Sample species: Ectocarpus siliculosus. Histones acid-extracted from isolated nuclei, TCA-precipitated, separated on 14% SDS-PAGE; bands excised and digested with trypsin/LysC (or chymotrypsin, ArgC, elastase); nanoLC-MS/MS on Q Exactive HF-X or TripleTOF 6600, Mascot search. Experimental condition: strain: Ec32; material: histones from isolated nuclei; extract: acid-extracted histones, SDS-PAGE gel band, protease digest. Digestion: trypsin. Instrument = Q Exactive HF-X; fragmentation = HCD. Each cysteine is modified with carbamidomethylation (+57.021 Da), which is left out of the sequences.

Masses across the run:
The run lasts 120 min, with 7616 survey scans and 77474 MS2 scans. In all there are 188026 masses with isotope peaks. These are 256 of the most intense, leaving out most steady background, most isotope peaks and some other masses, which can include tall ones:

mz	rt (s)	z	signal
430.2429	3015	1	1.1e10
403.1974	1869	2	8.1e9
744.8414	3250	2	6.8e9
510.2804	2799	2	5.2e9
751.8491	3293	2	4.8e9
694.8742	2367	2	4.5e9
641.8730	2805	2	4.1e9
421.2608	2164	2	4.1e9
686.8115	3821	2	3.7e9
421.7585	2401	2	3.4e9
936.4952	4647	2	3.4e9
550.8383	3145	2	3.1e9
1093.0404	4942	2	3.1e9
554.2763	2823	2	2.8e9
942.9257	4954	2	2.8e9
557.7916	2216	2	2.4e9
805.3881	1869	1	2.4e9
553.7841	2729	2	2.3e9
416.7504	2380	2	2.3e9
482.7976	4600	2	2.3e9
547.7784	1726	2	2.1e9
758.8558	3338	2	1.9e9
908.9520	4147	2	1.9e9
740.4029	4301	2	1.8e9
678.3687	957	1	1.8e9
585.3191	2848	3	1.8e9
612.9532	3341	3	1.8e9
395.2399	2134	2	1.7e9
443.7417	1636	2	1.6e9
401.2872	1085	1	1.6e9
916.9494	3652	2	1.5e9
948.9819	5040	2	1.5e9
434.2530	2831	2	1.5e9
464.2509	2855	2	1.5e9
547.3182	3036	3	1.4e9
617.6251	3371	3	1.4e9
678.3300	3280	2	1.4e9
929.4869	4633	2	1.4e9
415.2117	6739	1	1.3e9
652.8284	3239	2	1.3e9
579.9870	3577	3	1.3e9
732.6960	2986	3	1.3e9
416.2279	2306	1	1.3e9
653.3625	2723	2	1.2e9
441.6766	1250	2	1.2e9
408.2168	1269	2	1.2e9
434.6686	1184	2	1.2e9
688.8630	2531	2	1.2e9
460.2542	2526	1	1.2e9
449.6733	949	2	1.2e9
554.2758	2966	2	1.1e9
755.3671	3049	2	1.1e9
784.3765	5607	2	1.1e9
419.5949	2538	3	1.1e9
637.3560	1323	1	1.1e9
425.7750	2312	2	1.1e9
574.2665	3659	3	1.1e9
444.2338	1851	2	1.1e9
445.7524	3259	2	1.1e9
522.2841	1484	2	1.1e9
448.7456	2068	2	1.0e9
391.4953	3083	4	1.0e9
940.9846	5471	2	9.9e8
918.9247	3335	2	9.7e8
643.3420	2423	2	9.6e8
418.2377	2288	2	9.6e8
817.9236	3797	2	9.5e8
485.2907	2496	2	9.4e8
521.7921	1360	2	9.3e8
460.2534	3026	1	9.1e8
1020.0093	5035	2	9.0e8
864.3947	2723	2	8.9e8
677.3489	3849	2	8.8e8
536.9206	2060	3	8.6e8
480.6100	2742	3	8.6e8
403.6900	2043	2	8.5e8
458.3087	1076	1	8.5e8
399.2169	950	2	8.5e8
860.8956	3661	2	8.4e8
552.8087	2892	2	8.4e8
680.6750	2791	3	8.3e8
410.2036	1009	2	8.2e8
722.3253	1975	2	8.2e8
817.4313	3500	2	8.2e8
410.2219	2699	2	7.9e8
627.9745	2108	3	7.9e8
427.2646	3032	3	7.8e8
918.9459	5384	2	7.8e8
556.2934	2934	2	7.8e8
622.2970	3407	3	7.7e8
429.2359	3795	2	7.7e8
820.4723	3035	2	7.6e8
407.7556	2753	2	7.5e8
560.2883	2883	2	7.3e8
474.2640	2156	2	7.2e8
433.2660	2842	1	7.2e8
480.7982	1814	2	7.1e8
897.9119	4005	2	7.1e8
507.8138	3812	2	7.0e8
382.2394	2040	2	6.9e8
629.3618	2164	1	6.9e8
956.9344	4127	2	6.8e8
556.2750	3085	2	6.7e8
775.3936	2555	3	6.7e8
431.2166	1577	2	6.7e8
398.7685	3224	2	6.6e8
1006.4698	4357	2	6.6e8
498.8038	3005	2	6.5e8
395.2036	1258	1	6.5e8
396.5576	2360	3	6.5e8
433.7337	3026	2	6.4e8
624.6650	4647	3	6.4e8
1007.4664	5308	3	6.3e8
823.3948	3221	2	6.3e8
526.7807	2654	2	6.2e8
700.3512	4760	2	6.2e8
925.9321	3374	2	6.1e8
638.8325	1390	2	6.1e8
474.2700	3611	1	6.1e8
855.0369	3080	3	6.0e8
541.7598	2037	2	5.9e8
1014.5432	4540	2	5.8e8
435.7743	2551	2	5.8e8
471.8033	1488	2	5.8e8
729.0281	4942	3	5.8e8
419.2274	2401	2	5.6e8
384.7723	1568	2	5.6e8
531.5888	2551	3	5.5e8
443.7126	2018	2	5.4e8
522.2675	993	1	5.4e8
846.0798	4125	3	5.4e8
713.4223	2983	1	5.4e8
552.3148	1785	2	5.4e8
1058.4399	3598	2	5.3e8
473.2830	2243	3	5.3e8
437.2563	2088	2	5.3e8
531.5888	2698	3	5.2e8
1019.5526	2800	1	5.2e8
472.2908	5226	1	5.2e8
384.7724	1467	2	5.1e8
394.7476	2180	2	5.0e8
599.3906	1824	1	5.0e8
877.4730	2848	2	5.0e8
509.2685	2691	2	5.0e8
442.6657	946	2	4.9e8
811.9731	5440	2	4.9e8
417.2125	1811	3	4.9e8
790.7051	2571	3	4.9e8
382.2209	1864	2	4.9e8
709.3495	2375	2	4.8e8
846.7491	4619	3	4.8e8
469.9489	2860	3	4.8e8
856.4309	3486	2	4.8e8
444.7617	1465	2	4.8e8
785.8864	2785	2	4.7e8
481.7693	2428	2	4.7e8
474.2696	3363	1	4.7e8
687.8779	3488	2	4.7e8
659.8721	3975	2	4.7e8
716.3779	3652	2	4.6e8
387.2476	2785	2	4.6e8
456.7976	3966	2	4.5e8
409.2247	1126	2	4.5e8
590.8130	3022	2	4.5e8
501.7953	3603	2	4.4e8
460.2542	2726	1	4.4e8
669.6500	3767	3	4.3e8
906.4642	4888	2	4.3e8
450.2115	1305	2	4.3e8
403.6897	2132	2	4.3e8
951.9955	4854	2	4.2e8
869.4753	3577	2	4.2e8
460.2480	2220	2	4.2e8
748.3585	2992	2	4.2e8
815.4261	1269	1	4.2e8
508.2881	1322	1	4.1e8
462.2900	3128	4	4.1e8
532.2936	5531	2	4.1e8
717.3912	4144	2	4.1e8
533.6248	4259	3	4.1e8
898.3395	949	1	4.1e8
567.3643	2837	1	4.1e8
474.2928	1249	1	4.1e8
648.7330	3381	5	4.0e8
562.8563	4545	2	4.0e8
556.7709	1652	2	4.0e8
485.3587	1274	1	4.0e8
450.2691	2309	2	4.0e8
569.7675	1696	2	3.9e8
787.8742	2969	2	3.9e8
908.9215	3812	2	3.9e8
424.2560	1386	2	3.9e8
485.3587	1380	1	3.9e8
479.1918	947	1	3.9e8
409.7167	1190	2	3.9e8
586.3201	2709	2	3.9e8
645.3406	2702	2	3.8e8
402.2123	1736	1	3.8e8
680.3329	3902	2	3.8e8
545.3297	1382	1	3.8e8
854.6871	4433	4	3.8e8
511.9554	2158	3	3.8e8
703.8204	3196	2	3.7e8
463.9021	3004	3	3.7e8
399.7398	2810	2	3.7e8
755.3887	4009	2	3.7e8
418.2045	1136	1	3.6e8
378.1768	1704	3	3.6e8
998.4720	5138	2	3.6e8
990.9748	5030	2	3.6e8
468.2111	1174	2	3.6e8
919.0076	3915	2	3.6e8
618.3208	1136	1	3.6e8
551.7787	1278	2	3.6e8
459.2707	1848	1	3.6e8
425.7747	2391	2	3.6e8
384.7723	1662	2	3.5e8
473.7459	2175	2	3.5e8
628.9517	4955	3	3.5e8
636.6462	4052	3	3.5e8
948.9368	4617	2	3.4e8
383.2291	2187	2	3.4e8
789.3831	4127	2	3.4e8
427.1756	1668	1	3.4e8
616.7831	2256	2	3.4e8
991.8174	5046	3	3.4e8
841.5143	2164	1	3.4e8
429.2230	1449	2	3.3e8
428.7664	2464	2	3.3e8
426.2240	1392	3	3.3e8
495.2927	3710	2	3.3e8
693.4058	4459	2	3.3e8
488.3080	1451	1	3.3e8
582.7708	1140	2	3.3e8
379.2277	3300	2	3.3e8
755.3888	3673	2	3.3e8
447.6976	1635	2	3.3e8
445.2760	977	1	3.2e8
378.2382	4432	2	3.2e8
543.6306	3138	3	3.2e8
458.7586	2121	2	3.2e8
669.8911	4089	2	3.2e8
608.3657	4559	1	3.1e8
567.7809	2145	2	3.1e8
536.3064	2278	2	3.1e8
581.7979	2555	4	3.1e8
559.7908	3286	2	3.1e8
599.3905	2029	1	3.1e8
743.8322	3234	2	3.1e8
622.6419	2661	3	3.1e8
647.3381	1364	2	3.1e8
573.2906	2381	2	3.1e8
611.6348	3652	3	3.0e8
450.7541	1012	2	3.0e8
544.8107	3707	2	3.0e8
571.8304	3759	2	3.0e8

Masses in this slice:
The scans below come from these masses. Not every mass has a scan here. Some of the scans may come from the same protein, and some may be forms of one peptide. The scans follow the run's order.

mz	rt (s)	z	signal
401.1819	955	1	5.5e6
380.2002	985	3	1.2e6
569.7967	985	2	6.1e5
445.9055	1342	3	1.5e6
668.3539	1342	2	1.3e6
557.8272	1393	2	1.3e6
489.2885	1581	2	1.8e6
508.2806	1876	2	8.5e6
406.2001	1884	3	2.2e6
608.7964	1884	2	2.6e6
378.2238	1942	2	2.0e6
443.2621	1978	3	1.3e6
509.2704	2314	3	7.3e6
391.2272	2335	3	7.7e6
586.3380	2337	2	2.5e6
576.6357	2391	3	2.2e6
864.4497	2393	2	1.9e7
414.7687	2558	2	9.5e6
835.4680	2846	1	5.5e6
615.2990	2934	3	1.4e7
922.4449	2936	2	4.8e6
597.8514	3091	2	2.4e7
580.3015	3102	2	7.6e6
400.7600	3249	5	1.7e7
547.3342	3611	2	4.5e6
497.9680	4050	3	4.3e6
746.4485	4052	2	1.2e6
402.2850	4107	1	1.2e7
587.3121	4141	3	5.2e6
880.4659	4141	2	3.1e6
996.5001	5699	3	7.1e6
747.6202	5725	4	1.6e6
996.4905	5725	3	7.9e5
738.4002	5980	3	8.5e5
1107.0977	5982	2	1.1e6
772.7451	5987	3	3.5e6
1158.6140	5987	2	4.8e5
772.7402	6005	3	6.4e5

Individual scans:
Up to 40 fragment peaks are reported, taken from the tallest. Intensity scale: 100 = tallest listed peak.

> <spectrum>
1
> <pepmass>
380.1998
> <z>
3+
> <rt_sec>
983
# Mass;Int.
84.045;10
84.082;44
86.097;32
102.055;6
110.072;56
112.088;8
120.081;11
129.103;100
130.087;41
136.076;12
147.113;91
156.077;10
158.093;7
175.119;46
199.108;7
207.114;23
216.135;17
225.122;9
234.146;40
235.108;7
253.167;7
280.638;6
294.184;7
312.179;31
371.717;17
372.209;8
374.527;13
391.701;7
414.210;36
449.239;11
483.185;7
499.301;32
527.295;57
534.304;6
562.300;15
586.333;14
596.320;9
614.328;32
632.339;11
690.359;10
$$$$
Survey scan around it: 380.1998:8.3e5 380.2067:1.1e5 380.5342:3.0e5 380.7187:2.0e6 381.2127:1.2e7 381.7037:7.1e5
Fragment assignments:
- imm. H, 110.072
- y1, 175.119
- b6 2+, 414.210
- imm. L/I, 86.097
- y2, 312.179
- b4, 562.300
- p-NH3 3+, 374.527
- imm. Y, 136.076
- y3, 449.239
- imm. E-H2O, 84.045
- b5, 690.359
- y3 2+, 225.122
- imm. R-NH3, 112.088
- b2-NH3, 253.167
- y1-NH3, 158.093
- a4, 534.304
- imm. E, 102.055
- y4-NH3 2+, 280.638
Matches:
  LRYEQHHR, 99%
From: ATP-dependent Clp protease ATP-binding subunit clpA homolog (clpC, D1J7B8)

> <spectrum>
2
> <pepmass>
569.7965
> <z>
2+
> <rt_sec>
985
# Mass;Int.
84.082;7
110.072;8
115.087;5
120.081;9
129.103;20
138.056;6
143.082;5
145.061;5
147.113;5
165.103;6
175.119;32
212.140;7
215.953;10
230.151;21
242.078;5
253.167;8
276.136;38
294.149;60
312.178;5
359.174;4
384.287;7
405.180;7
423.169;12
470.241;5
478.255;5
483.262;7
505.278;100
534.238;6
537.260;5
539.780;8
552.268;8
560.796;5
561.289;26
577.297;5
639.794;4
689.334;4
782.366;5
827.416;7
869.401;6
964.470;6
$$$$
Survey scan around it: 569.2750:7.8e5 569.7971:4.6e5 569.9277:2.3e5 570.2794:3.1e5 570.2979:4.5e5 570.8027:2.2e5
Fragment assignments:
- y1, 175.119
- p-NH3 2+, 561.289
- b2-NH3, 253.167
- imm. H, 110.072
- b6, 827.416
- b7, 964.470
- y6, 869.401
- y2, 312.178
- y4, 577.297
- p-H2O 2+, 560.796
Matches:
  LRYEQHHR, 95%
From: ATP-dependent Clp protease ATP-binding subunit clpA homolog (clpC, D1J7B8)

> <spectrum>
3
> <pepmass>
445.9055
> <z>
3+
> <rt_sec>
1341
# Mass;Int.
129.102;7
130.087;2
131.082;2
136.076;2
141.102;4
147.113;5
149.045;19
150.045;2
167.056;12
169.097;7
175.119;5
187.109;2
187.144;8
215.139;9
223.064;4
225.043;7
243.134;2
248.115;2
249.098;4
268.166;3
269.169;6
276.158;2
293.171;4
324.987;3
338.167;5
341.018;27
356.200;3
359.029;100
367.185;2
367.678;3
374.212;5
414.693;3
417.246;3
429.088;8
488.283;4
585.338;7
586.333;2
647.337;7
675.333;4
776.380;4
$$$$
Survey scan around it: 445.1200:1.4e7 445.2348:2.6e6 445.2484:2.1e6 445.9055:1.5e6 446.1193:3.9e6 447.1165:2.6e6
Fragment assignments:
- y5, 585.338
- y1, 175.119
- y5 2+, 293.171
- y4, 488.283
- b2-NH3, 249.098
- y3, 417.246
- b6-NH3 2+, 367.678
- b6-H2O 2+, 367.185
- b2-H2O, 248.115
Matches:
  QHIEKDPALER, 90%
From: ATP-dependent Clp protease ATP-binding subunit clpA homolog (clpC, D1J7B8)

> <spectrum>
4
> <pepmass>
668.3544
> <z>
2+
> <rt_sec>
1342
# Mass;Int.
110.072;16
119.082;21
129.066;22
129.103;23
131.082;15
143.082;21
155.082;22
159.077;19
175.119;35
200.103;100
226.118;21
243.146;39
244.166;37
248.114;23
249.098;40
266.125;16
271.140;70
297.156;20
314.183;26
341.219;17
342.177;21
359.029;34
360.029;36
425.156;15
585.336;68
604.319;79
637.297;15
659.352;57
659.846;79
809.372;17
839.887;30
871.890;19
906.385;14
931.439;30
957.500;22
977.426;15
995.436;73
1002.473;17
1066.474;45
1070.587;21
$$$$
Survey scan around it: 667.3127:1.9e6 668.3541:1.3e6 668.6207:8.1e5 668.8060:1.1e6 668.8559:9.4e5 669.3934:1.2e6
Fragment assignments:
- p-NH3 2+, 659.846
- y5, 585.336
- p-H2O 2+, 659.352
- b2-NH3, 249.098
- y1, 175.119
- b2-H2O, 248.114
- y8, 957.500
- y9, 1070.587
- b2, 266.125
- imm. H, 110.072
Matches:
  QHIEKDPALER, 99%
From: ATP-dependent Clp protease ATP-binding subunit clpA homolog (clpC, D1J7B8)

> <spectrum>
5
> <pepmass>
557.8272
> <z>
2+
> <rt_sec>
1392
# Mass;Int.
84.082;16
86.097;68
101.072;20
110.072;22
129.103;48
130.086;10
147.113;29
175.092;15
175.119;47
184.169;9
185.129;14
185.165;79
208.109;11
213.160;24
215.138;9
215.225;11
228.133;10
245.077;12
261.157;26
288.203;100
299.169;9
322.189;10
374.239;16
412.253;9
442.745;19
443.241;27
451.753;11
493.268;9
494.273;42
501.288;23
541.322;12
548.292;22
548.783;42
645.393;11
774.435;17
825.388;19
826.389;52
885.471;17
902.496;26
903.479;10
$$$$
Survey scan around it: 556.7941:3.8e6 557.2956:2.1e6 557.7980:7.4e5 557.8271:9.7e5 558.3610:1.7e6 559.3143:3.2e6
Fragment assignments:
- a2, 185.165
- imm. L/I, 86.097
- y1-H2O, 129.103
- y1, 147.113
- y7-NH3 2+, 443.241
- y7, 902.496
- b2, 213.160
- y8 2+, 501.288
- imm. Q, 101.072
- y7-H2O 2+, 442.745
- y7-NH3, 885.471
- y6, 774.435
- imm. K-NH3, 84.082
- y7 2+, 451.753
- y5, 645.393
- y1-NH3, 130.086
Matches:
  IVQELKEQK, 99%
From: ATP-dependent Clp protease ATP-binding subunit clpA homolog (clpC, D1J7B8)

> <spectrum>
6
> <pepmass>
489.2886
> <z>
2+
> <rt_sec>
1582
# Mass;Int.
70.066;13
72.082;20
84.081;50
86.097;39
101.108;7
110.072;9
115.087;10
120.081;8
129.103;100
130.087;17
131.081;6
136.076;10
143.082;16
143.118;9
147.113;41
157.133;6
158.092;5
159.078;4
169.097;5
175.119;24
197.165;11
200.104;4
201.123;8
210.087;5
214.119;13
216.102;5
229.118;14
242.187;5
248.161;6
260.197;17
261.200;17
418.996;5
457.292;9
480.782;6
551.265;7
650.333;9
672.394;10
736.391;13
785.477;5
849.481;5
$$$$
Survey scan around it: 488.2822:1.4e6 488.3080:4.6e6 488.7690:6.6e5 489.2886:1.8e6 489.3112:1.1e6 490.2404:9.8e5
Fragment assignments:
- y1-H2O, 129.103
- imm. K-NH3, 84.081
- y1, 147.113
- imm. L/I, 86.097
- y1-NH3, 130.087
- y2, 260.197
- y6, 736.391
- y6-CH4SO, 672.394
- p-CH4SO 2+, 457.292
- a1, 101.108
- y7-CH4SO, 785.477
- b2, 242.187
- y7, 849.481
Matches:
  KILEM[Oxidation]SIK, 99%
From: ATP-dependent Clp protease ATP-binding subunit clpA homolog (clpC, D1J7B8)

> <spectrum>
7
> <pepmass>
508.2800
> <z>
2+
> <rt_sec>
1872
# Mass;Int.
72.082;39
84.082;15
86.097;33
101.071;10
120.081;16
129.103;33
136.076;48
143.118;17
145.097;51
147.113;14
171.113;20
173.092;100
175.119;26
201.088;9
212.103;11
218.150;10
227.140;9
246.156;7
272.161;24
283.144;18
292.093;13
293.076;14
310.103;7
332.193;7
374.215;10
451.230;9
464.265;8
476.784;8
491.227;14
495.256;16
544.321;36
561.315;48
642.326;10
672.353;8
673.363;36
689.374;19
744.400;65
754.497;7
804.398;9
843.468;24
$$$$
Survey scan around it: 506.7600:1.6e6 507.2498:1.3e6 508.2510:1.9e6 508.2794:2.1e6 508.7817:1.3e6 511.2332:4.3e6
Fragment assignments:
- b2, 173.092
- y7, 744.400
- a2, 145.097
- imm. V, 72.082
- y6, 673.363
- y5, 544.321
- imm. L/I, 86.097
- y1, 175.119
- b3, 272.161
- y8, 843.468
- internal AV, 171.113
- internal AV-CO, 143.118
- y3, 374.215
- imm. Q, 101.071
- internal AE, 201.088
Matches:
  TAVAEGLAQR, 99%
From: ATP-dependent Clp protease ATP-binding subunit clpA homolog (clpC, D1J7B8)

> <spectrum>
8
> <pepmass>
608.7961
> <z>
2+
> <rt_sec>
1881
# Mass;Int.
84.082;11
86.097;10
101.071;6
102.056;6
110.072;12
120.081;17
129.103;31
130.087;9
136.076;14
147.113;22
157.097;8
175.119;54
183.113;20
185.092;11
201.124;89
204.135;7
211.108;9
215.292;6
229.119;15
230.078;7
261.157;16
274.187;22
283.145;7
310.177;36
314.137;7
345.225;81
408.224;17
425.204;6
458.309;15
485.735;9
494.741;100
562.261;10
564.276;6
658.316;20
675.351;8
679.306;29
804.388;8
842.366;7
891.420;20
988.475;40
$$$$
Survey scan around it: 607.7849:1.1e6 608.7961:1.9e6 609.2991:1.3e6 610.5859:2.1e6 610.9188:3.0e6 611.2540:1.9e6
Fragment assignments:
- y8 2+, 494.741
- a2, 201.124
- y8, 988.475
- y2, 310.177
- y1-H2O, 129.103
- internal PSELHD, 679.306
- y1, 147.113
- y7, 891.420
- y5-NH3, 658.316
- b2, 229.119
- imm. Y, 136.076
- imm. H, 110.072
- imm. K-NH3, 84.082
- internal PS, 185.092
- y4, 562.261
- imm. L/I, 86.097
- b2-H2O, 211.108
- y8-H2O 2+, 485.735
- y1-NH3, 130.087
- y5, 675.351
- y6, 804.388
- internal PS-CO, 157.097
- internal PSE, 314.137
- a1, 102.056
- internal PSELH, 564.276
- y3, 425.204
Matches:
  EVPSELHDYK, 99%
From: ATP-dependent Clp protease ATP-binding subunit clpA homolog (clpC, D1J7B8)

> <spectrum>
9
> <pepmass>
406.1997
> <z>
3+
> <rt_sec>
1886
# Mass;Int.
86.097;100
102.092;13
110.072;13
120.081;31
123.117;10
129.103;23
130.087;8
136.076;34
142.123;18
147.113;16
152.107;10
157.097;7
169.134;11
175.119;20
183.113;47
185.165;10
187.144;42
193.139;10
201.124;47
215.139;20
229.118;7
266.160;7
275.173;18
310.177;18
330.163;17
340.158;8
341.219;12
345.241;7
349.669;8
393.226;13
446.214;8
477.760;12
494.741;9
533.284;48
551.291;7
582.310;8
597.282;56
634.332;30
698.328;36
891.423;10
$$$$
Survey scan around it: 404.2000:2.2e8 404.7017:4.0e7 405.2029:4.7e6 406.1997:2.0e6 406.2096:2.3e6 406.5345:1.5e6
Same neutral mass as scan 8, in a different charge state and at about the same time. The peaks in common include scan 8's b2, y1, y2, y7 and y8 2+.
Fragment assignments:
- imm. L/I, 86.097
- a2, 201.124
- imm. Y, 136.076
- y1-H2O, 129.103
- y2, 310.177
- y8 3+, 330.163
- y1, 147.113
- imm. H, 110.072
- y7, 891.423
- y8 2+, 494.741
- y1-NH3, 130.087
- y7 2+, 446.214
- b2, 229.118
Matches:
  EVPSELHDYK, 90%
From: ATP-dependent Clp protease ATP-binding subunit clpA homolog (clpC, D1J7B8)

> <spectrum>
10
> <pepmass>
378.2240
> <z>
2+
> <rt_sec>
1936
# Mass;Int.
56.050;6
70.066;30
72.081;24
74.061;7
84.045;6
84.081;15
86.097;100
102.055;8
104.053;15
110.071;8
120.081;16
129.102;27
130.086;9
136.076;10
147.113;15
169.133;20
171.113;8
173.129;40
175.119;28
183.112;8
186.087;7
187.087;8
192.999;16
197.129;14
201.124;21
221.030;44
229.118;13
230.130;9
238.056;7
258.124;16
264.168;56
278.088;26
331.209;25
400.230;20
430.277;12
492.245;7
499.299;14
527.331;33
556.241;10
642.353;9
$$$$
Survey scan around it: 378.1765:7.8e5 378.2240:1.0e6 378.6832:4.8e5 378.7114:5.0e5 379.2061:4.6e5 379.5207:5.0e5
Fragment assignments:
- imm. L/I, 86.097
- y5 2+, 264.168
- y5, 527.331
- imm. P, 70.066
- y1, 175.119
- y3, 331.209
- imm. V, 72.081
- a2, 201.124
- internal PV-CO, 169.133
- internal PV, 197.129
- b2, 229.118
- y4, 430.277
- y6, 642.353
Matches:
  IDPVVGR, 85%
From: ATP-dependent Clp protease ATP-binding subunit clpA homolog (clpC, D1J7B8)

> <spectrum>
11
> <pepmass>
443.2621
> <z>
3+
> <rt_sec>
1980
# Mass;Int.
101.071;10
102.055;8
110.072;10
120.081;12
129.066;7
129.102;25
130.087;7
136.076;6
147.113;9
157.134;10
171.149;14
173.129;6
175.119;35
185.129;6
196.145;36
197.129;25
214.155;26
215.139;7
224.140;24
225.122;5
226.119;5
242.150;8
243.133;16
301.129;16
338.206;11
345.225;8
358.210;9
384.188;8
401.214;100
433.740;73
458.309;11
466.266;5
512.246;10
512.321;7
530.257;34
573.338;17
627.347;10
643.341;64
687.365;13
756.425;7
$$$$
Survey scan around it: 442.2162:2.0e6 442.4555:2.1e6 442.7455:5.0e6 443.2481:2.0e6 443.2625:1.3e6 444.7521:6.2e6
Fragment assignments:
- y1, 175.119
- y5, 573.338
- y4, 458.309
- b5, 627.347
- imm. E, 102.055
- y3, 345.225
- b4, 512.321
Matches:
  RILEDKDLAVR, 90%
From: ATP-dependent Clp protease ATP-binding subunit clpA homolog (clpC, D1J7B8)
Apparently also in the isolation window: QLLEPER (2+, m/z 442.75): b2 242.150, y3 401.214, y4 530.257, y5 643.341, y6 756.425

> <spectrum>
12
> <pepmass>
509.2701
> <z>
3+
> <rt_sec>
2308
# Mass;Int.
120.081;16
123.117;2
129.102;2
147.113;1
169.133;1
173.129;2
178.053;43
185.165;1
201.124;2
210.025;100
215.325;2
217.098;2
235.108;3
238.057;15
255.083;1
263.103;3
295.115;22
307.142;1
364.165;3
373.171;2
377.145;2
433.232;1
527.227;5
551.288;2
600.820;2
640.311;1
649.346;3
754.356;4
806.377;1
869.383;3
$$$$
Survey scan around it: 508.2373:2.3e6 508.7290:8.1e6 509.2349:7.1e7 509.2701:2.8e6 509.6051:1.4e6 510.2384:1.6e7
Fragment assignments:
- y11 2+, 649.346
- y9 2+, 551.288
- a2, 201.124
- y10 2+, 600.820
- y11 3+, 433.232
Matches:
  IDPVVGRENEIER, 80%
From: ATP-dependent Clp protease ATP-binding subunit clpA homolog (clpC, D1J7B8), if the peptide is right

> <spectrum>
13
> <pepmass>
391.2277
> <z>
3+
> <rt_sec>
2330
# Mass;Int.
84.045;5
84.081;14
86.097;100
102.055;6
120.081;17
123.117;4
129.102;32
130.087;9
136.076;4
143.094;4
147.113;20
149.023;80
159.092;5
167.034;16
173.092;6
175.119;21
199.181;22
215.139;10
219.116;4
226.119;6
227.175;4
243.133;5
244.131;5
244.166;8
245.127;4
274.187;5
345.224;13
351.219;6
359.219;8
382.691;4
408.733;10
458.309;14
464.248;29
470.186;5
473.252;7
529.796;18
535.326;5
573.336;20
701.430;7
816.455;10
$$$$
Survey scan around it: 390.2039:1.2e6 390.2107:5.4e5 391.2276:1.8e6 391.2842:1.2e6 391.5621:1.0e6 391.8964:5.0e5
Relative to scan 11, the neutral mass is about 156.10 Da lighter. Recurring here: that scan's y1, y3, y4 and y5.
Fragment assignments:
- imm. L/I, 86.097
- y8-H2O 2+, 464.248
- a2, 199.181
- y1, 175.119
- y5, 573.336
- y9 2+, 529.796
- y4, 458.309
- imm. K-NH3, 84.081
- y3, 345.224
- y7 2+, 408.733
- internal LE-CO, 215.139
- y7, 816.455
- y8 2+, 473.252
- y6, 701.430
- imm. E, 102.055
- y6 2+, 351.219
- internal LE, 243.133
- y2, 274.187
- imm. E-H2O, 84.045
- internal DK, 244.131
- b2, 227.175
Matches:
  ILEDKDLAVR, 99%
From: ATP-dependent Clp protease ATP-binding subunit clpA homolog (clpC, D1J7B8)

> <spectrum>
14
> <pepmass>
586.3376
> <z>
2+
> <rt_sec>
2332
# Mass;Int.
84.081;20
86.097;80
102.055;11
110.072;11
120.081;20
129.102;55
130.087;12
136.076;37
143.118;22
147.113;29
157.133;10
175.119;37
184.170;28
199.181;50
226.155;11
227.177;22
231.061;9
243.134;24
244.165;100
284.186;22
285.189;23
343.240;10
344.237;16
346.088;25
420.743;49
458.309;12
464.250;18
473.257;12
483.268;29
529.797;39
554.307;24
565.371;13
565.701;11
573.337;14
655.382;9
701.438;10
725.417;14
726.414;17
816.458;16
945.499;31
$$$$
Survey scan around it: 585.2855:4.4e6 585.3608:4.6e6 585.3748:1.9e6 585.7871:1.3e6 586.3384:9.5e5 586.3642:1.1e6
Same neutral mass as scan 13, in a different charge state and at about the same time. The peaks in common include scan 13's b2, y1, y4, y5, y6, y7, y8 2+ and y9 2+.
Fragment assignments:
- imm. L/I, 86.097
- a2, 199.181
- y9 2+, 529.797
- y1, 175.119
- y8, 945.499
- b2, 227.177
- imm. K-NH3, 84.081
- y8-H2O 2+, 464.250
- y7, 816.458
- y5, 573.337
- y4, 458.309
- y8 2+, 473.257
- imm. E, 102.055
- y6, 701.438
Matches:
  ILEDKDLAVR, 99%
From: ATP-dependent Clp protease ATP-binding subunit clpA homolog (clpC, D1J7B8)

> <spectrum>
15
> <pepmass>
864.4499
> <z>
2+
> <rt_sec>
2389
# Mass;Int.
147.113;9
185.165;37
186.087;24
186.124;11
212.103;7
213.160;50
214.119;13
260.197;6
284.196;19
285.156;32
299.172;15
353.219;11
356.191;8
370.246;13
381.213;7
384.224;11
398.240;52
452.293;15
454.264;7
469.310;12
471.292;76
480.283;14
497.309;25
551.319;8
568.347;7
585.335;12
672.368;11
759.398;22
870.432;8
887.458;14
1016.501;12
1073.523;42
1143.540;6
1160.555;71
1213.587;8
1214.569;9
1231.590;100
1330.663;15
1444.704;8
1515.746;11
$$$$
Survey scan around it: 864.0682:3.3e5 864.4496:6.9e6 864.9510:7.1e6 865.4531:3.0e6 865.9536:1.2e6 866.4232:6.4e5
Fragment assignments:
- y12, 1231.590
- y4, 471.292
- y11, 1160.555
- b4, 398.240
- b2, 213.160
- y10, 1073.523
- a2, 185.165
- internal ANV, 285.156
- b5, 497.309
- internal AN, 186.087
- y7, 759.398
- b3, 284.196
- internal LAN, 299.172
- y13, 1330.663
- b5-NH3, 480.283
- y8, 887.458
- a4, 370.246
- internal NV, 214.119
- a5, 469.310
- y5, 585.335
- y9, 1016.501
- y6, 672.368
- y15, 1515.746
- internal NV-CO, 186.124
- y1, 147.113
- y12-NH3, 1214.569
- y14, 1444.704
- y12-H2O, 1213.587
- y8-NH3, 870.432
- b6-NH3, 551.319
- internal ANVA, 356.191
- b6, 568.347
- internal NP, 212.103
- y4-NH3, 454.264
- b4-NH3, 381.213
- y2, 260.197
Matches:
  VLANVASGEQSSNPNIK, 99%
From: ATP-dependent Clp protease ATP-binding subunit clpA homolog (clpC, D1J7B8)

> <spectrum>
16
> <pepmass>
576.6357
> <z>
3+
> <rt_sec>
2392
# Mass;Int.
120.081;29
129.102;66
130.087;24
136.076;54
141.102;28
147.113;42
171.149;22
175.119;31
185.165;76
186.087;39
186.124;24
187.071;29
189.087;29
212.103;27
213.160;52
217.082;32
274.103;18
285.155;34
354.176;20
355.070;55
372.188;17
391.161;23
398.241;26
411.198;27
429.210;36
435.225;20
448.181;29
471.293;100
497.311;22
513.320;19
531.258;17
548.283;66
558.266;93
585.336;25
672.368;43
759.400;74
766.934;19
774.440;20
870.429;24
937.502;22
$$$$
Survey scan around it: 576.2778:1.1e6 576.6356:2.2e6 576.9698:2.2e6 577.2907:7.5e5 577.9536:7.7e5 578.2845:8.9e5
The same neutral mass as scan 15, in a different charge state and at about the same time. Recurring here: scan 15's b2, b4, b5, y1, y4, y5, y6 and y7.
Fragment assignments:
- y4, 471.293
- a2, 185.165
- y7, 759.400
- y1-H2O, 129.102
- b2, 213.160
- y6, 672.368
- y1, 147.113
- internal ANV, 285.155
- b4, 398.241
- y5, 585.336
- y1-NH3, 130.087
- y8-NH3, 870.429
- b5, 497.311
- y8-H2O 2+, 435.225
- internal SGE, 274.103
- internal NVAS, 372.188
Matches:
  VLANVASGEQSSNPNIK, 99%
From: ATP-dependent Clp protease ATP-binding subunit clpA homolog (clpC, D1J7B8)

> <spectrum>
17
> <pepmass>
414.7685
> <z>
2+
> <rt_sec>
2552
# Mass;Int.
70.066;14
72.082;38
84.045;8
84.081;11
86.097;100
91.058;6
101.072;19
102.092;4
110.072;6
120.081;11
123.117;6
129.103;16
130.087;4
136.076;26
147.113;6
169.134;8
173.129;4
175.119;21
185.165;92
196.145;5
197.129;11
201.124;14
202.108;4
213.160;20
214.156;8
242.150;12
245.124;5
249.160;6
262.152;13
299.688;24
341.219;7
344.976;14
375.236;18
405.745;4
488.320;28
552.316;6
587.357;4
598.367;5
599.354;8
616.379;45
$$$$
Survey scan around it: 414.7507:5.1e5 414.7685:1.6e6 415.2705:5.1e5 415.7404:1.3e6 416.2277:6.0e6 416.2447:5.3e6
Fragment assignments:
- imm. L/I, 86.097
- a2, 185.165
- y5, 616.379
- imm. V, 72.082
- y4, 488.320
- y5-H2O 2+, 299.688
- y1, 175.119
- b2, 213.160
- imm. Q, 101.072
- y3, 375.236
- internal IS, 201.124
- y2, 262.152
- internal IQ, 242.150
- y5-NH3, 599.354
- imm. Q-NH3, 84.045
- internal IQ-CO, 214.156
- b3, 341.219
- y5-H2O, 598.367
- y2-NH3, 245.124
- internal IS-CO, 173.129
Matches:
  VIQIISR, 98%
From: ATP-dependent Clp protease ATP-binding subunit clpA homolog (clpC, D1J7B8)

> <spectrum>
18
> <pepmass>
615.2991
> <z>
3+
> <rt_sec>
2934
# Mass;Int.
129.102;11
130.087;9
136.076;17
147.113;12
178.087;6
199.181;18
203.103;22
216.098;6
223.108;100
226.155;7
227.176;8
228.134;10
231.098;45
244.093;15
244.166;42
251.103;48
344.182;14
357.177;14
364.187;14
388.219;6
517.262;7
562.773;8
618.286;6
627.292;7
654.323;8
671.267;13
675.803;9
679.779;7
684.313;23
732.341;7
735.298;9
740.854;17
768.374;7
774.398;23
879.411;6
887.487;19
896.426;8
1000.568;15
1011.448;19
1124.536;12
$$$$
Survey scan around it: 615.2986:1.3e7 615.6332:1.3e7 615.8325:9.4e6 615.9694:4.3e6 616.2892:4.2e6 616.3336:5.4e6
Fragment assignments:
- a2, 223.108
- b2, 251.103
- y2, 244.166
- y12 2+, 684.313
- y9, 1011.448
- internal IL-CO, 199.181
- imm. Y, 136.076
- y13 2+, 740.854
- internal NE, 244.093
- internal LNE, 357.177
- b3, 364.187
- y1, 147.113
- y10, 1124.536
- y1-H2O, 129.102
- internal LN, 228.134
- y1-NH3, 130.087
- y12-NH3 2+, 675.803
- y8, 896.426
- internal IL, 227.176
- y6, 654.323
- y10 2+, 562.773
- y11 2+, 627.292
- y2-H2O, 226.155
- y5, 517.262
- y13-NH3 2+, 732.341
- internal NE-CO, 216.098
- y11-H2O 2+, 618.286
- y4, 388.219
Matches:
  SYILNELDQNHEGSPK, 99%
From: ATP-dependent Clp protease ATP-binding subunit clpA homolog (clpC, D1J7B8)
Apparently also in the isolation window: TEIITNSLDPK (2+, m/z 615.83): b2 231.098, b3 344.182, y7 774.398, y8 887.487, y9 1000.568

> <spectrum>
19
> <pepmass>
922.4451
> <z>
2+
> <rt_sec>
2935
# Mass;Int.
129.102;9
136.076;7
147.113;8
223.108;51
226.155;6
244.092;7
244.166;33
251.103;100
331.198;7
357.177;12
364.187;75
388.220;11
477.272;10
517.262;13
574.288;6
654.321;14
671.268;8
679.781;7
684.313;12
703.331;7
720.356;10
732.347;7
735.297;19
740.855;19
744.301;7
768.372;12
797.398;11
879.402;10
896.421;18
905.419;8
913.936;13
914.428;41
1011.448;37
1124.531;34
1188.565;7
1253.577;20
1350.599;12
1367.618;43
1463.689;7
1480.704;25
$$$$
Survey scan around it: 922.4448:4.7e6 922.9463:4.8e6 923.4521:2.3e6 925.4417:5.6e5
The same neutral mass as scan 18, in a different charge state and at about the same time. Shared peaks include that scan's y4, y5, y6, y8, y9, y10, y12 2+ and y13 2+.
Fragment assignments:
- b2, 251.103
- b3, 364.187
- a2, 223.108
- y12, 1367.618
- y9, 1011.448
- y10, 1124.531
- y2, 244.166
- y13, 1480.704
- y11, 1253.577
- y13 2+, 740.855
- y8, 896.421
- y6, 654.321
- p-NH3 2+, 913.936
- y5, 517.262
- internal LNE, 357.177
- y12-NH3, 1350.599
- y12 2+, 684.313
- y4, 388.220
- y14 2+, 797.398
- b6, 720.356
- y8-NH3, 879.402
- b4, 477.272
- y1-H2O, 129.102
- y1, 147.113
- y13-NH3 2+, 732.347
- internal NE, 244.092
- b6-NH3, 703.331
- y3, 331.198
- y13-NH3, 1463.689
- imm. Y, 136.076
- b5-NH3, 574.288
- y2-H2O, 226.155
Matches:
  SYILNELDQNHEGSPK, 99%
From: ATP-dependent Clp protease ATP-binding subunit clpA homolog (clpC, D1J7B8)

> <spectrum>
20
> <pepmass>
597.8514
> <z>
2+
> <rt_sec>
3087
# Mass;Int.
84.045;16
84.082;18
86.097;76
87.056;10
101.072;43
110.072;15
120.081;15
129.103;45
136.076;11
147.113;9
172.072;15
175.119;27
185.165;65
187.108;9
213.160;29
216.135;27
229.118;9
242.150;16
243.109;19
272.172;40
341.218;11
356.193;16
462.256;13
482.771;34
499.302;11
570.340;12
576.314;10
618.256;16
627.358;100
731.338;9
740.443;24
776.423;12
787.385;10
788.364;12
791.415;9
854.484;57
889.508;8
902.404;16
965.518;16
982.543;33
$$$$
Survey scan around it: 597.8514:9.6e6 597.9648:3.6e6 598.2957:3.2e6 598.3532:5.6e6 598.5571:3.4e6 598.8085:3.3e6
Fragment assignments:
- y6, 627.358
- imm. L/I, 86.097
- a2, 185.165
- y8, 854.484
- imm. Q, 101.072
- y2, 272.172
- y9, 982.543
- b2, 213.160
- y1, 175.119
- y7, 740.443
- internal QN, 243.109
- imm. Q-NH3, 84.045
- y9-NH3, 965.518
- internal LQ, 242.150
- internal LQN, 356.193
- y5, 570.340
- b3, 341.218
- y4, 499.302
- imm. N, 87.056
Matches:
  VLQNLGANIPR, 99%
From: ATP-dependent Clp protease ATP-binding subunit clpA homolog (clpC, D1J7B8)
Apparently also in the isolation window: KEDVSIDVDQESGVLTVSGERK (4+, m/z 598.31): y1 147.113, y5 576.314, y7 776.423, b7 787.385, y8 889.508

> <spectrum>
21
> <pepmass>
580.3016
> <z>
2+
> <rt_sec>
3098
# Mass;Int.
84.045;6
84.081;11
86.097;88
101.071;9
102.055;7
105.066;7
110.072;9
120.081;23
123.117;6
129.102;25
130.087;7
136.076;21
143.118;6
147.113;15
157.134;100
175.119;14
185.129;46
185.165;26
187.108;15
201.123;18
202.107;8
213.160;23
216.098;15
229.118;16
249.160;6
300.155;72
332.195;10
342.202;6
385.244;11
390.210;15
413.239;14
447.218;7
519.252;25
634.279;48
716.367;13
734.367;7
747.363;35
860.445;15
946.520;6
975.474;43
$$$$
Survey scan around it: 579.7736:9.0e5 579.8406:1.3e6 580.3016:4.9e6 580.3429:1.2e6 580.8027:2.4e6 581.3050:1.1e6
Fragment assignments:
- a2, 157.134
- imm. L/I, 86.097
- b3, 300.155
- y6, 634.279
- b2, 185.129
- y9, 975.474
- y7, 747.363
- y5, 519.252
- internal ID-CO, 201.123
- internal ID, 229.118
- y4, 390.210
- y8, 860.445
- internal GSA, 216.098
- b4, 413.239
- y1, 175.119
- a4, 385.244
- imm. E, 102.055
- imm. E-H2O, 84.045
- internal IDL, 342.202
Matches:
  AIDLIDEGSAR, 99%
From: ATP-dependent Clp protease ATP-binding subunit clpA homolog (clpC, D1J7B8)

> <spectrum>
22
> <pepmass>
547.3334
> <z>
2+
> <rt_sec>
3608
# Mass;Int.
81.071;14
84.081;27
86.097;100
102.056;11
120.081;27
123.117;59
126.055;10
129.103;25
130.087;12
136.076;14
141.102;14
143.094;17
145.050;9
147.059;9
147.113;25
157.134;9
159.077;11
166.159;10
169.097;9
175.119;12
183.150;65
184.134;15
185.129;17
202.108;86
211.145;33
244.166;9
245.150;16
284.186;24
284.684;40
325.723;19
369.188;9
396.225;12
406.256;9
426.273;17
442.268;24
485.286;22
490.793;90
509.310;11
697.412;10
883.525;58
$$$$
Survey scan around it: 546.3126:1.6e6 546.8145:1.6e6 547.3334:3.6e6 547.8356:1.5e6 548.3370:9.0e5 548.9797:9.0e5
Fragment assignments:
- imm. L/I, 86.097
- y9 2+, 490.793
- a2, 183.150
- y8, 883.525
- b2, 211.145
- imm. K-NH3, 84.081
- y1, 147.113
- y1-H2O, 129.103
- y8 2+, 442.268
- internal PA-CO, 141.102
- internal PAVQ, 396.225
- y1-NH3, 130.087
- internal PAVQI, 509.310
- internal PA, 169.097
Matches:
  LPPAVQILDK, 90%
From: ATP-dependent Clp protease ATP-binding subunit clpA homolog (clpC, D1J7B8)

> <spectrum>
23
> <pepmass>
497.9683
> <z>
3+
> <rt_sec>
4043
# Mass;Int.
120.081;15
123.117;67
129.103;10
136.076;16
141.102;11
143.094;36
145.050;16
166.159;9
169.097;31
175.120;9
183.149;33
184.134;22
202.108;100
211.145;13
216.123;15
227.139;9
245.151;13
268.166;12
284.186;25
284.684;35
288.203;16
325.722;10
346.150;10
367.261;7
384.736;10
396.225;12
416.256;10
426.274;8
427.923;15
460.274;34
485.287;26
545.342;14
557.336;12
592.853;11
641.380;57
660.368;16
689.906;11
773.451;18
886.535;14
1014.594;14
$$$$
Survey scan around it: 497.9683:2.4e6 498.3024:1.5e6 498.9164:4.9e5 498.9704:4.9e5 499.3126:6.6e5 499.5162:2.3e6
Relative to scan 22, the neutral mass is about 398.23 Da heavier. Shared peaks include that scan's b2. Shifted by that mass, divided by the ion's charge: that scan's y1 to 545.342 (y4 here), y8 2+ to 641.380 (y11 2+ here), y9 2+ to 689.906 (y12 2+ here).
Fragment assignments:
- y11 2+, 641.380
- y12 3+, 460.274
- a2, 183.149
- y6, 773.451
- y2, 288.203
- y5, 660.368
- y11 3+, 427.923
- y7, 886.535
- y4, 545.342
- y8, 1014.594
- b2, 211.145
- internal PAVQ, 396.225
- y9 2+, 557.336
- internal PAV, 268.166
- y10 2+, 592.853
- y12 2+, 689.906
- y1, 175.120
Matches:
  LPPAVQILDKELR, 99%
From: ATP-dependent Clp protease ATP-binding subunit clpA homolog (clpC, D1J7B8)

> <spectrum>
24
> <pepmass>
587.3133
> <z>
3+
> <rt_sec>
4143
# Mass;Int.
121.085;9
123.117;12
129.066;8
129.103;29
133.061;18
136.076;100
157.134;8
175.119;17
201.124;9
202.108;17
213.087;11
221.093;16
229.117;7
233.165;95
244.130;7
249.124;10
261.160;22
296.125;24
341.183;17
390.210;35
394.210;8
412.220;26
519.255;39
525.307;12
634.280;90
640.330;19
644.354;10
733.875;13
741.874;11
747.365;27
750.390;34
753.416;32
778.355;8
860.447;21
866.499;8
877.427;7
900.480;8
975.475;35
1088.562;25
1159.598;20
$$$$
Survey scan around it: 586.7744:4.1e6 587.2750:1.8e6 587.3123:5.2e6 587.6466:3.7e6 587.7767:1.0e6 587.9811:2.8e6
Compared with scan 21, the neutral mass is about 600.33 Da heavier. Shared peaks include that scan's y1, y4, y5, y6, y7, y8 and y9. Shifted by that mass: scan 21's b3 to 900.480 (b8 here).
Fragment assignments:
- a2, 233.165
- y6, 634.280
- y5, 519.255
- y9, 975.475
- y4, 390.210
- y14 2+, 750.390
- y7, 747.365
- internal PDKA, 412.220
- y10, 1088.562
- b2, 261.160
- y8, 860.447
- y11, 1159.598
- internal PDKAID, 640.330
- y1, 175.119
- internal PDK, 341.183
- internal PDKAI, 525.307
- y14-NH3 2+, 741.874
- internal PD, 213.087
- y12 2+, 644.354
- internal ID-CO, 201.124
- b8, 900.480
- internal DK, 244.130
- internal ID, 229.117
Matches:
  FLPDKAIDLIDEGSAR, 99%
From: ATP-dependent Clp protease ATP-binding subunit clpA homolog (clpC, D1J7B8)

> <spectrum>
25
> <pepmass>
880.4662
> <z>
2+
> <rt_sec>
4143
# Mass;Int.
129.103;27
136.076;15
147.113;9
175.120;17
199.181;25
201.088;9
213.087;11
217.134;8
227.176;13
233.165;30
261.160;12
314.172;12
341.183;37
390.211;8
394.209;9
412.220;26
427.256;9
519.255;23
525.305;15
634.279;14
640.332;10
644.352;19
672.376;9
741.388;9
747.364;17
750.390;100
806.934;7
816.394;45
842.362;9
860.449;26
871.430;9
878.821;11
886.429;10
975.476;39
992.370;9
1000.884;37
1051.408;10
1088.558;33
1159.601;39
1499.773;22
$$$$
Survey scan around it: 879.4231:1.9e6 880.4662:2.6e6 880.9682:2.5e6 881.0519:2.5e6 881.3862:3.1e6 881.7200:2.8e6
Same neutral mass as scan 24, in a different charge state and at about the same time. Recurring here: that scan's y6, y7, y8, y9, y10, y11, y12 2+ and y14 2+.
Fragment assignments:
- y14 2+, 750.390
- y11, 1159.601
- y9, 975.476
- internal PDK, 341.183
- y10, 1088.558
- a2, 233.165
- y8, 860.449
- internal PDKA, 412.220
- internal LI-CO, 199.181
- y5, 519.255
- y14, 1499.773
- y12 2+, 644.352
- y1, 175.120
- y7, 747.364
- internal PDKAI, 525.305
- y6, 634.279
- internal LI, 227.176
- b2, 261.160
- internal PD, 213.087
- internal PDKAID, 640.332
- y14-H2O 2+, 741.388
- b6, 672.376
- y4, 390.211
- y15 2+, 806.934
Matches:
  FLPDKAIDLIDEGSAR, 99%
From: ATP-dependent Clp protease ATP-binding subunit clpA homolog (clpC, D1J7B8)

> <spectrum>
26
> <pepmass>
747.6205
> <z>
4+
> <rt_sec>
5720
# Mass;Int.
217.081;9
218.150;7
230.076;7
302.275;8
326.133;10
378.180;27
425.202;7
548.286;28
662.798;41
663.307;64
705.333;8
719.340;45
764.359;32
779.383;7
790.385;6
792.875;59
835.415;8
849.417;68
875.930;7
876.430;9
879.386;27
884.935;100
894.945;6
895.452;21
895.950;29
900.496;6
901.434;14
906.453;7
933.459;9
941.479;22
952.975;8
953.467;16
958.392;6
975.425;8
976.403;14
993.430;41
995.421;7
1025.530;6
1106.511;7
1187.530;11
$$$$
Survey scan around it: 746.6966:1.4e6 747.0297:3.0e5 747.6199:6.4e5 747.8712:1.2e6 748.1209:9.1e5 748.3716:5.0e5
Fragment assignments:
- b15 2+, 884.935
- b14 2+, 849.417
- y6, 663.307
- b13 2+, 792.875
- b12 2+, 719.340
- b11 2+, 662.798
- y9, 993.430
- y7, 764.359
- y5, 548.286
- y3, 378.180
- y8, 879.386
- b16 2+, 941.479
- y9-NH3, 976.403
- b10, 1187.530
- b3-NH3, 326.133
- internal DT, 217.081
- b15-NH3 2+, 876.430
- y9-H2O, 975.425
- b15-H2O 2+, 875.930
- internal ND, 230.076
- y2, 218.150
- y10, 1106.511
Matches:
  DLNHSYINTEHIFLALLNDTDGICAK, 99%
From: ATP-dependent Clp protease ATP-binding subunit clpA homolog (clpC, D1J7B8)

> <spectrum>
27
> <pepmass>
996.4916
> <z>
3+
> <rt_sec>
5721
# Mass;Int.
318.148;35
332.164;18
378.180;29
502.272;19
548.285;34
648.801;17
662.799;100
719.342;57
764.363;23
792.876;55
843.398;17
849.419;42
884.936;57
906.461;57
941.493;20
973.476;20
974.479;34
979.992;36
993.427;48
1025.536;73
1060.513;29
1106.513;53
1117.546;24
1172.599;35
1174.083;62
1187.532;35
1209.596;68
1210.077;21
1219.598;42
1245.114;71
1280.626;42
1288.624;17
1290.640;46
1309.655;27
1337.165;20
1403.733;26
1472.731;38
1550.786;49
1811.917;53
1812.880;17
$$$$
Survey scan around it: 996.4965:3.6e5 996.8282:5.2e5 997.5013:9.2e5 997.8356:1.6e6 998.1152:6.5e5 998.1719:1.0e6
Same neutral mass as scan 26, in a different charge state and at about the same time. The peaks in common include that scan's b13 2+, b14 2+, b15 2+, y3, y5, y7, y9 and y10.
Fragment assignments:
- b11 2+, 662.799
- b12 2+, 719.342
- b15 2+, 884.936
- b13 2+, 792.876
- y10, 1106.513
- y14, 1550.786
- y9, 993.427
- y12, 1290.640
- y11, 1219.598
- b14 2+, 849.419
- b10, 1187.532
- y5, 548.285
- y3, 378.180
- y13, 1403.733
- y7, 764.363
- y6 2+, 332.164
- b7, 843.398
Matches:
  DLNHSYINTEHIFLALLNDTDGICAK, 99%
From: ATP-dependent Clp protease ATP-binding subunit clpA homolog (clpC, D1J7B8)

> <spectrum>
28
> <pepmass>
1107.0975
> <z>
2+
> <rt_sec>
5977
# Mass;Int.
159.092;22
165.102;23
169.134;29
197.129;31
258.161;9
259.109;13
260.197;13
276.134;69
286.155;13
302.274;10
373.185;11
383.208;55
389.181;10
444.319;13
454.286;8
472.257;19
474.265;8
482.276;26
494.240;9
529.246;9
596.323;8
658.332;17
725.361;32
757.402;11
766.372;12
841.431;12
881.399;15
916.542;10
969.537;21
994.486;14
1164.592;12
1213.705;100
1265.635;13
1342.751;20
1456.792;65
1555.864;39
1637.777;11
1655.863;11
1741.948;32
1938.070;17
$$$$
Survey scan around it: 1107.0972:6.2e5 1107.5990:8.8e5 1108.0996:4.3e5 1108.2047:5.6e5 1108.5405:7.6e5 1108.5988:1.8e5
Fragment assignments:
- y11, 1213.705
- b2, 276.134
- y13, 1456.792
- internal PVW, 383.208
- y14, 1555.864
- y15, 1741.948
- internal PVWVNE, 725.361
- internal PV, 197.129
- internal PV-CO, 169.134
- internal PVWV, 482.276
- imm. W, 159.092
- y17 2+, 969.537
- y12, 1342.751
- b4, 472.257
- y17, 1938.070
- b5, 658.332
- y2, 260.197
- b2-NH3, 259.109
- y4, 444.319
- internal VW, 286.155
- b3, 373.185
- b6, 757.402
- y8, 916.542
- internal VW-CO, 258.161
- internal WVNE, 529.246
- internal PVWVN, 596.323
Matches:
  FQPVWVNEPSIEETIAILK, 99%
From: ATP-dependent Clp protease ATP-binding subunit clpA homolog (clpC, D1J7B8)

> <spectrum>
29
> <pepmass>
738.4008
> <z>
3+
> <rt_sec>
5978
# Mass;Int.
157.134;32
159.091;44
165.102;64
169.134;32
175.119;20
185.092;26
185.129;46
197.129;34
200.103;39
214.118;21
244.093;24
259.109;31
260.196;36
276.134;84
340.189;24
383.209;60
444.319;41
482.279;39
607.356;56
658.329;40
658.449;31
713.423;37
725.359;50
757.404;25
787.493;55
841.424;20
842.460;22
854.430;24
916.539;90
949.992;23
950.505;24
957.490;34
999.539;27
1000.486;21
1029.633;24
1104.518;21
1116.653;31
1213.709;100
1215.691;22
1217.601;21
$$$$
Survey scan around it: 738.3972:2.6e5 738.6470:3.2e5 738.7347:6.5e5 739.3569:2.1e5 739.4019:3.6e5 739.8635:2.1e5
Same neutral mass as scan 28, in a different charge state and at about the same time. Shared peaks include scan 28's b2, b5, b6, y2, y4, y8 and y11.
Fragment assignments:
- y11, 1213.709
- y8, 916.539
- b2, 276.134
- internal PVW, 383.209
- y11 2+, 607.356
- y7, 787.493
- internal PVWVNE, 725.359
- internal IA, 185.129
- imm. W, 159.091
- y4, 444.319
- b5, 658.329
- internal PVWV, 482.279
- y2, 260.196
- internal PV, 197.129
- internal IA-CO, 157.134
- internal PV-CO, 169.134
- b2-NH3, 259.109
- y6, 658.449
- y10, 1116.653
- internal PS, 185.092
- b6, 757.404
- internal NE, 244.093
- b7-NH3, 854.430
- y9, 1029.633
- internal VN, 214.118
- b8, 1000.486
Matches:
  FQPVWVNEPSIEETIAILK, 99%
From: ATP-dependent Clp protease ATP-binding subunit clpA homolog (clpC, D1J7B8)

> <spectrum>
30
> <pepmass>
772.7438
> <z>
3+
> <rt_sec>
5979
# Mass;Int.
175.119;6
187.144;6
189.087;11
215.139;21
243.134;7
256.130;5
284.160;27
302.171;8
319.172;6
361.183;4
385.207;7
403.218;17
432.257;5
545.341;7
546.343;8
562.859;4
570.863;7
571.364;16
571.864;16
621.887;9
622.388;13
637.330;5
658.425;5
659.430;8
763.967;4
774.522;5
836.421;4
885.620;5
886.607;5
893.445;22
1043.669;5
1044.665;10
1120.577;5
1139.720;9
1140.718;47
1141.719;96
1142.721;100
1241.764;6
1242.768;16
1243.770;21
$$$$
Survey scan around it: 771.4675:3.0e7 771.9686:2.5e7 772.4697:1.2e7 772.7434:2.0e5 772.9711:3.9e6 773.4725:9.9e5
Fragment assignments:
- y8, 893.445
- a2, 215.139
- b2, 243.134
- y1, 175.119
- y5 2+, 319.172
- y10, 1120.577
- y5, 637.330
- y7, 836.421
- y3, 361.183
Matches:
  LEITNEALVAAANLGAQYIADR, 90%
From: ATP-dependent Clp protease ATP-binding subunit clpA homolog (clpC, D1J7B8)
Apparently also in the isolation window: STITPGTILILLSGR (2+, m/z 771.47): b2 189.087, b3 302.171, b4 403.218, y4 432.257, y5 545.341, y6 658.425, y11 1139.720

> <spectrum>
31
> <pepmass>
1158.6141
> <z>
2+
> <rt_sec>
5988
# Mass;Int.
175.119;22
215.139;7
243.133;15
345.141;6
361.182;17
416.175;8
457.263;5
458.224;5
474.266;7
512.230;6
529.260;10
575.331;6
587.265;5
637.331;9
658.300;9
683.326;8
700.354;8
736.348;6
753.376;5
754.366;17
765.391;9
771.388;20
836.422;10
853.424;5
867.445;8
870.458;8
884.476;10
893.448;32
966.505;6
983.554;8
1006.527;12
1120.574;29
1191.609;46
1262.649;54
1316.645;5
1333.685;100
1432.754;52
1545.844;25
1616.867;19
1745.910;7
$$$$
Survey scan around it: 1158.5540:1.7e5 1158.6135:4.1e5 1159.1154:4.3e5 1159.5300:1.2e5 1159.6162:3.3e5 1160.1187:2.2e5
Same neutral mass as scan 30, at another charge and at about the same time. Shared peaks include that scan's b2, y1, y3, y5, y7, y8 and y10.
Fragment assignments:
- y13, 1333.685
- y12, 1262.649
- y14, 1432.754
- y11, 1191.609
- y8, 893.448
- y10, 1120.574
- y15, 1545.844
- y1, 175.119
- b7, 771.388
- y16, 1616.867
- b7-NH3, 754.366
- y3, 361.182
- b2, 243.133
- y9, 1006.527
- b8, 884.476
- y7, 836.422
- y5, 637.331
- y6, 765.391
- b6, 700.354
- b8-NH3, 867.445
- b6-NH3, 683.326
- internal TNEA, 416.175
- b9, 983.554
- y17, 1745.910
- a2, 215.139
- y4, 474.266
- internal TNE, 345.141
- b9-NH3, 966.505
- b7-H2O, 753.376
- b4, 457.263
- y13-NH3, 1316.645
- internal EITN, 458.224
Matches:
  LEITNEALVAAANLGAQYIADR, 99%
From: ATP-dependent Clp protease ATP-binding subunit clpA homolog (clpC, D1J7B8)

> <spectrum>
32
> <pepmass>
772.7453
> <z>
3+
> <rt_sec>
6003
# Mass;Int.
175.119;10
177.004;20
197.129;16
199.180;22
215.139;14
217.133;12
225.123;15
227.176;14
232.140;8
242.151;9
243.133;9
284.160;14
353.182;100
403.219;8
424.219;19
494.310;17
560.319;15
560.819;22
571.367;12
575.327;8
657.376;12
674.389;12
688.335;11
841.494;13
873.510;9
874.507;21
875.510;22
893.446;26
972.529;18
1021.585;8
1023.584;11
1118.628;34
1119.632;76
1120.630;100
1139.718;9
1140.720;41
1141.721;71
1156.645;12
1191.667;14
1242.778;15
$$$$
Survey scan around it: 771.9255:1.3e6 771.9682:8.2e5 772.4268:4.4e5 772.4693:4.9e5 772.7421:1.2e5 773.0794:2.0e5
Same neutral mass as scan 31, in a different charge state and at about the same time. The peaks in common include scan 31's b2, y1 and y8.
Fragment assignments:
- y8, 893.446
- b2-H2O, 225.123
- a2, 215.139
- y1, 175.119
- b2, 243.133
Matches:
  LEITNEALVAAANLGAQYIADR, 60%
From: ATP-dependent Clp protease ATP-binding subunit clpA homolog (clpC, D1J7B8), if the peptide is right

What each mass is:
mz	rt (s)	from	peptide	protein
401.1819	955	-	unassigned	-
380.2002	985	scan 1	LRYEQHHR	clpC
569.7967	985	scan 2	LRYEQHHR	clpC
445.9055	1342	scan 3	QHIEKDPALER	clpC
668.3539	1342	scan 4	QHIEKDPALER	clpC
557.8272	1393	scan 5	IVQELKEQK	clpC
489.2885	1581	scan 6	KILEM[Oxidation]SIK	clpC
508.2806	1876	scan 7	TAVAEGLAQR	clpC
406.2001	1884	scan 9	EVPSELHDYK	clpC
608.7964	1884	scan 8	EVPSELHDYK	clpC
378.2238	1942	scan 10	IDPVVGR	clpC
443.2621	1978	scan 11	RILEDKDLAVR	clpC
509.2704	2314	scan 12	IDPVVGRENEIER (uncertain)	clpC, if the peptide is right
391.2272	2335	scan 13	ILEDKDLAVR	clpC
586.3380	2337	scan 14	ILEDKDLAVR	clpC
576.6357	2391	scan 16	VLANVASGEQSSNPNIK	clpC
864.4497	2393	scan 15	VLANVASGEQSSNPNIK	clpC
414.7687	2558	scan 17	VIQIISR	clpC
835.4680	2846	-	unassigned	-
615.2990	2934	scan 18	SYILNELDQNHEGSPK	clpC
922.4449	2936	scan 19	SYILNELDQNHEGSPK	clpC
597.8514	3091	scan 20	VLQNLGANIPR	clpC
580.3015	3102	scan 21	AIDLIDEGSAR	clpC
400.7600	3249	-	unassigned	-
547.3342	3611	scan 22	LPPAVQILDK	clpC
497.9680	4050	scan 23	LPPAVQILDKELR	clpC
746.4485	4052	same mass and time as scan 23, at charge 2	LPPAVQILDKELR	clpC
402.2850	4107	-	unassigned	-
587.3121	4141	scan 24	FLPDKAIDLIDEGSAR	clpC
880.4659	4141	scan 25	FLPDKAIDLIDEGSAR	clpC
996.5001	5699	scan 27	DLNHSYINTEHIFLALLNDTDGICAK	clpC
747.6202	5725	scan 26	DLNHSYINTEHIFLALLNDTDGICAK	clpC
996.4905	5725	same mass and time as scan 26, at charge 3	DLNHSYINTEHIFLALLNDTDGICAK	clpC
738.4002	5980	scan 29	FQPVWVNEPSIEETIAILK	clpC
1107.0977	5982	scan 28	FQPVWVNEPSIEETIAILK	clpC
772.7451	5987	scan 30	LEITNEALVAAANLGAQYIADR	clpC
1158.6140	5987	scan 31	LEITNEALVAAANLGAQYIADR	clpC
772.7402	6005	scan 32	LEITNEALVAAANLGAQYIADR (uncertain)	clpC, if the peptide is right

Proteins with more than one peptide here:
- Scans 1, 2, 3, 4, 5, 6, 7, 8, 9, 10, 11, 13, 14, 15, 16, 17, 18, 19, 20, 21, 22, 23, 24, 25, 26, 27, 28, 29, 30 and 31: 20 peptides of ATP-dependent Clp protease ATP-binding subunit clpA homolog (clpC, D1J7B8). These scans cover residues 86-93, 97-133, 136-168, 205-211, 218-224, 241-250, 255-264, 290-298, 348-358, 360-378, 382-427 and 435-458 of its 903 residues. Scans 12 and 32 may belong here too.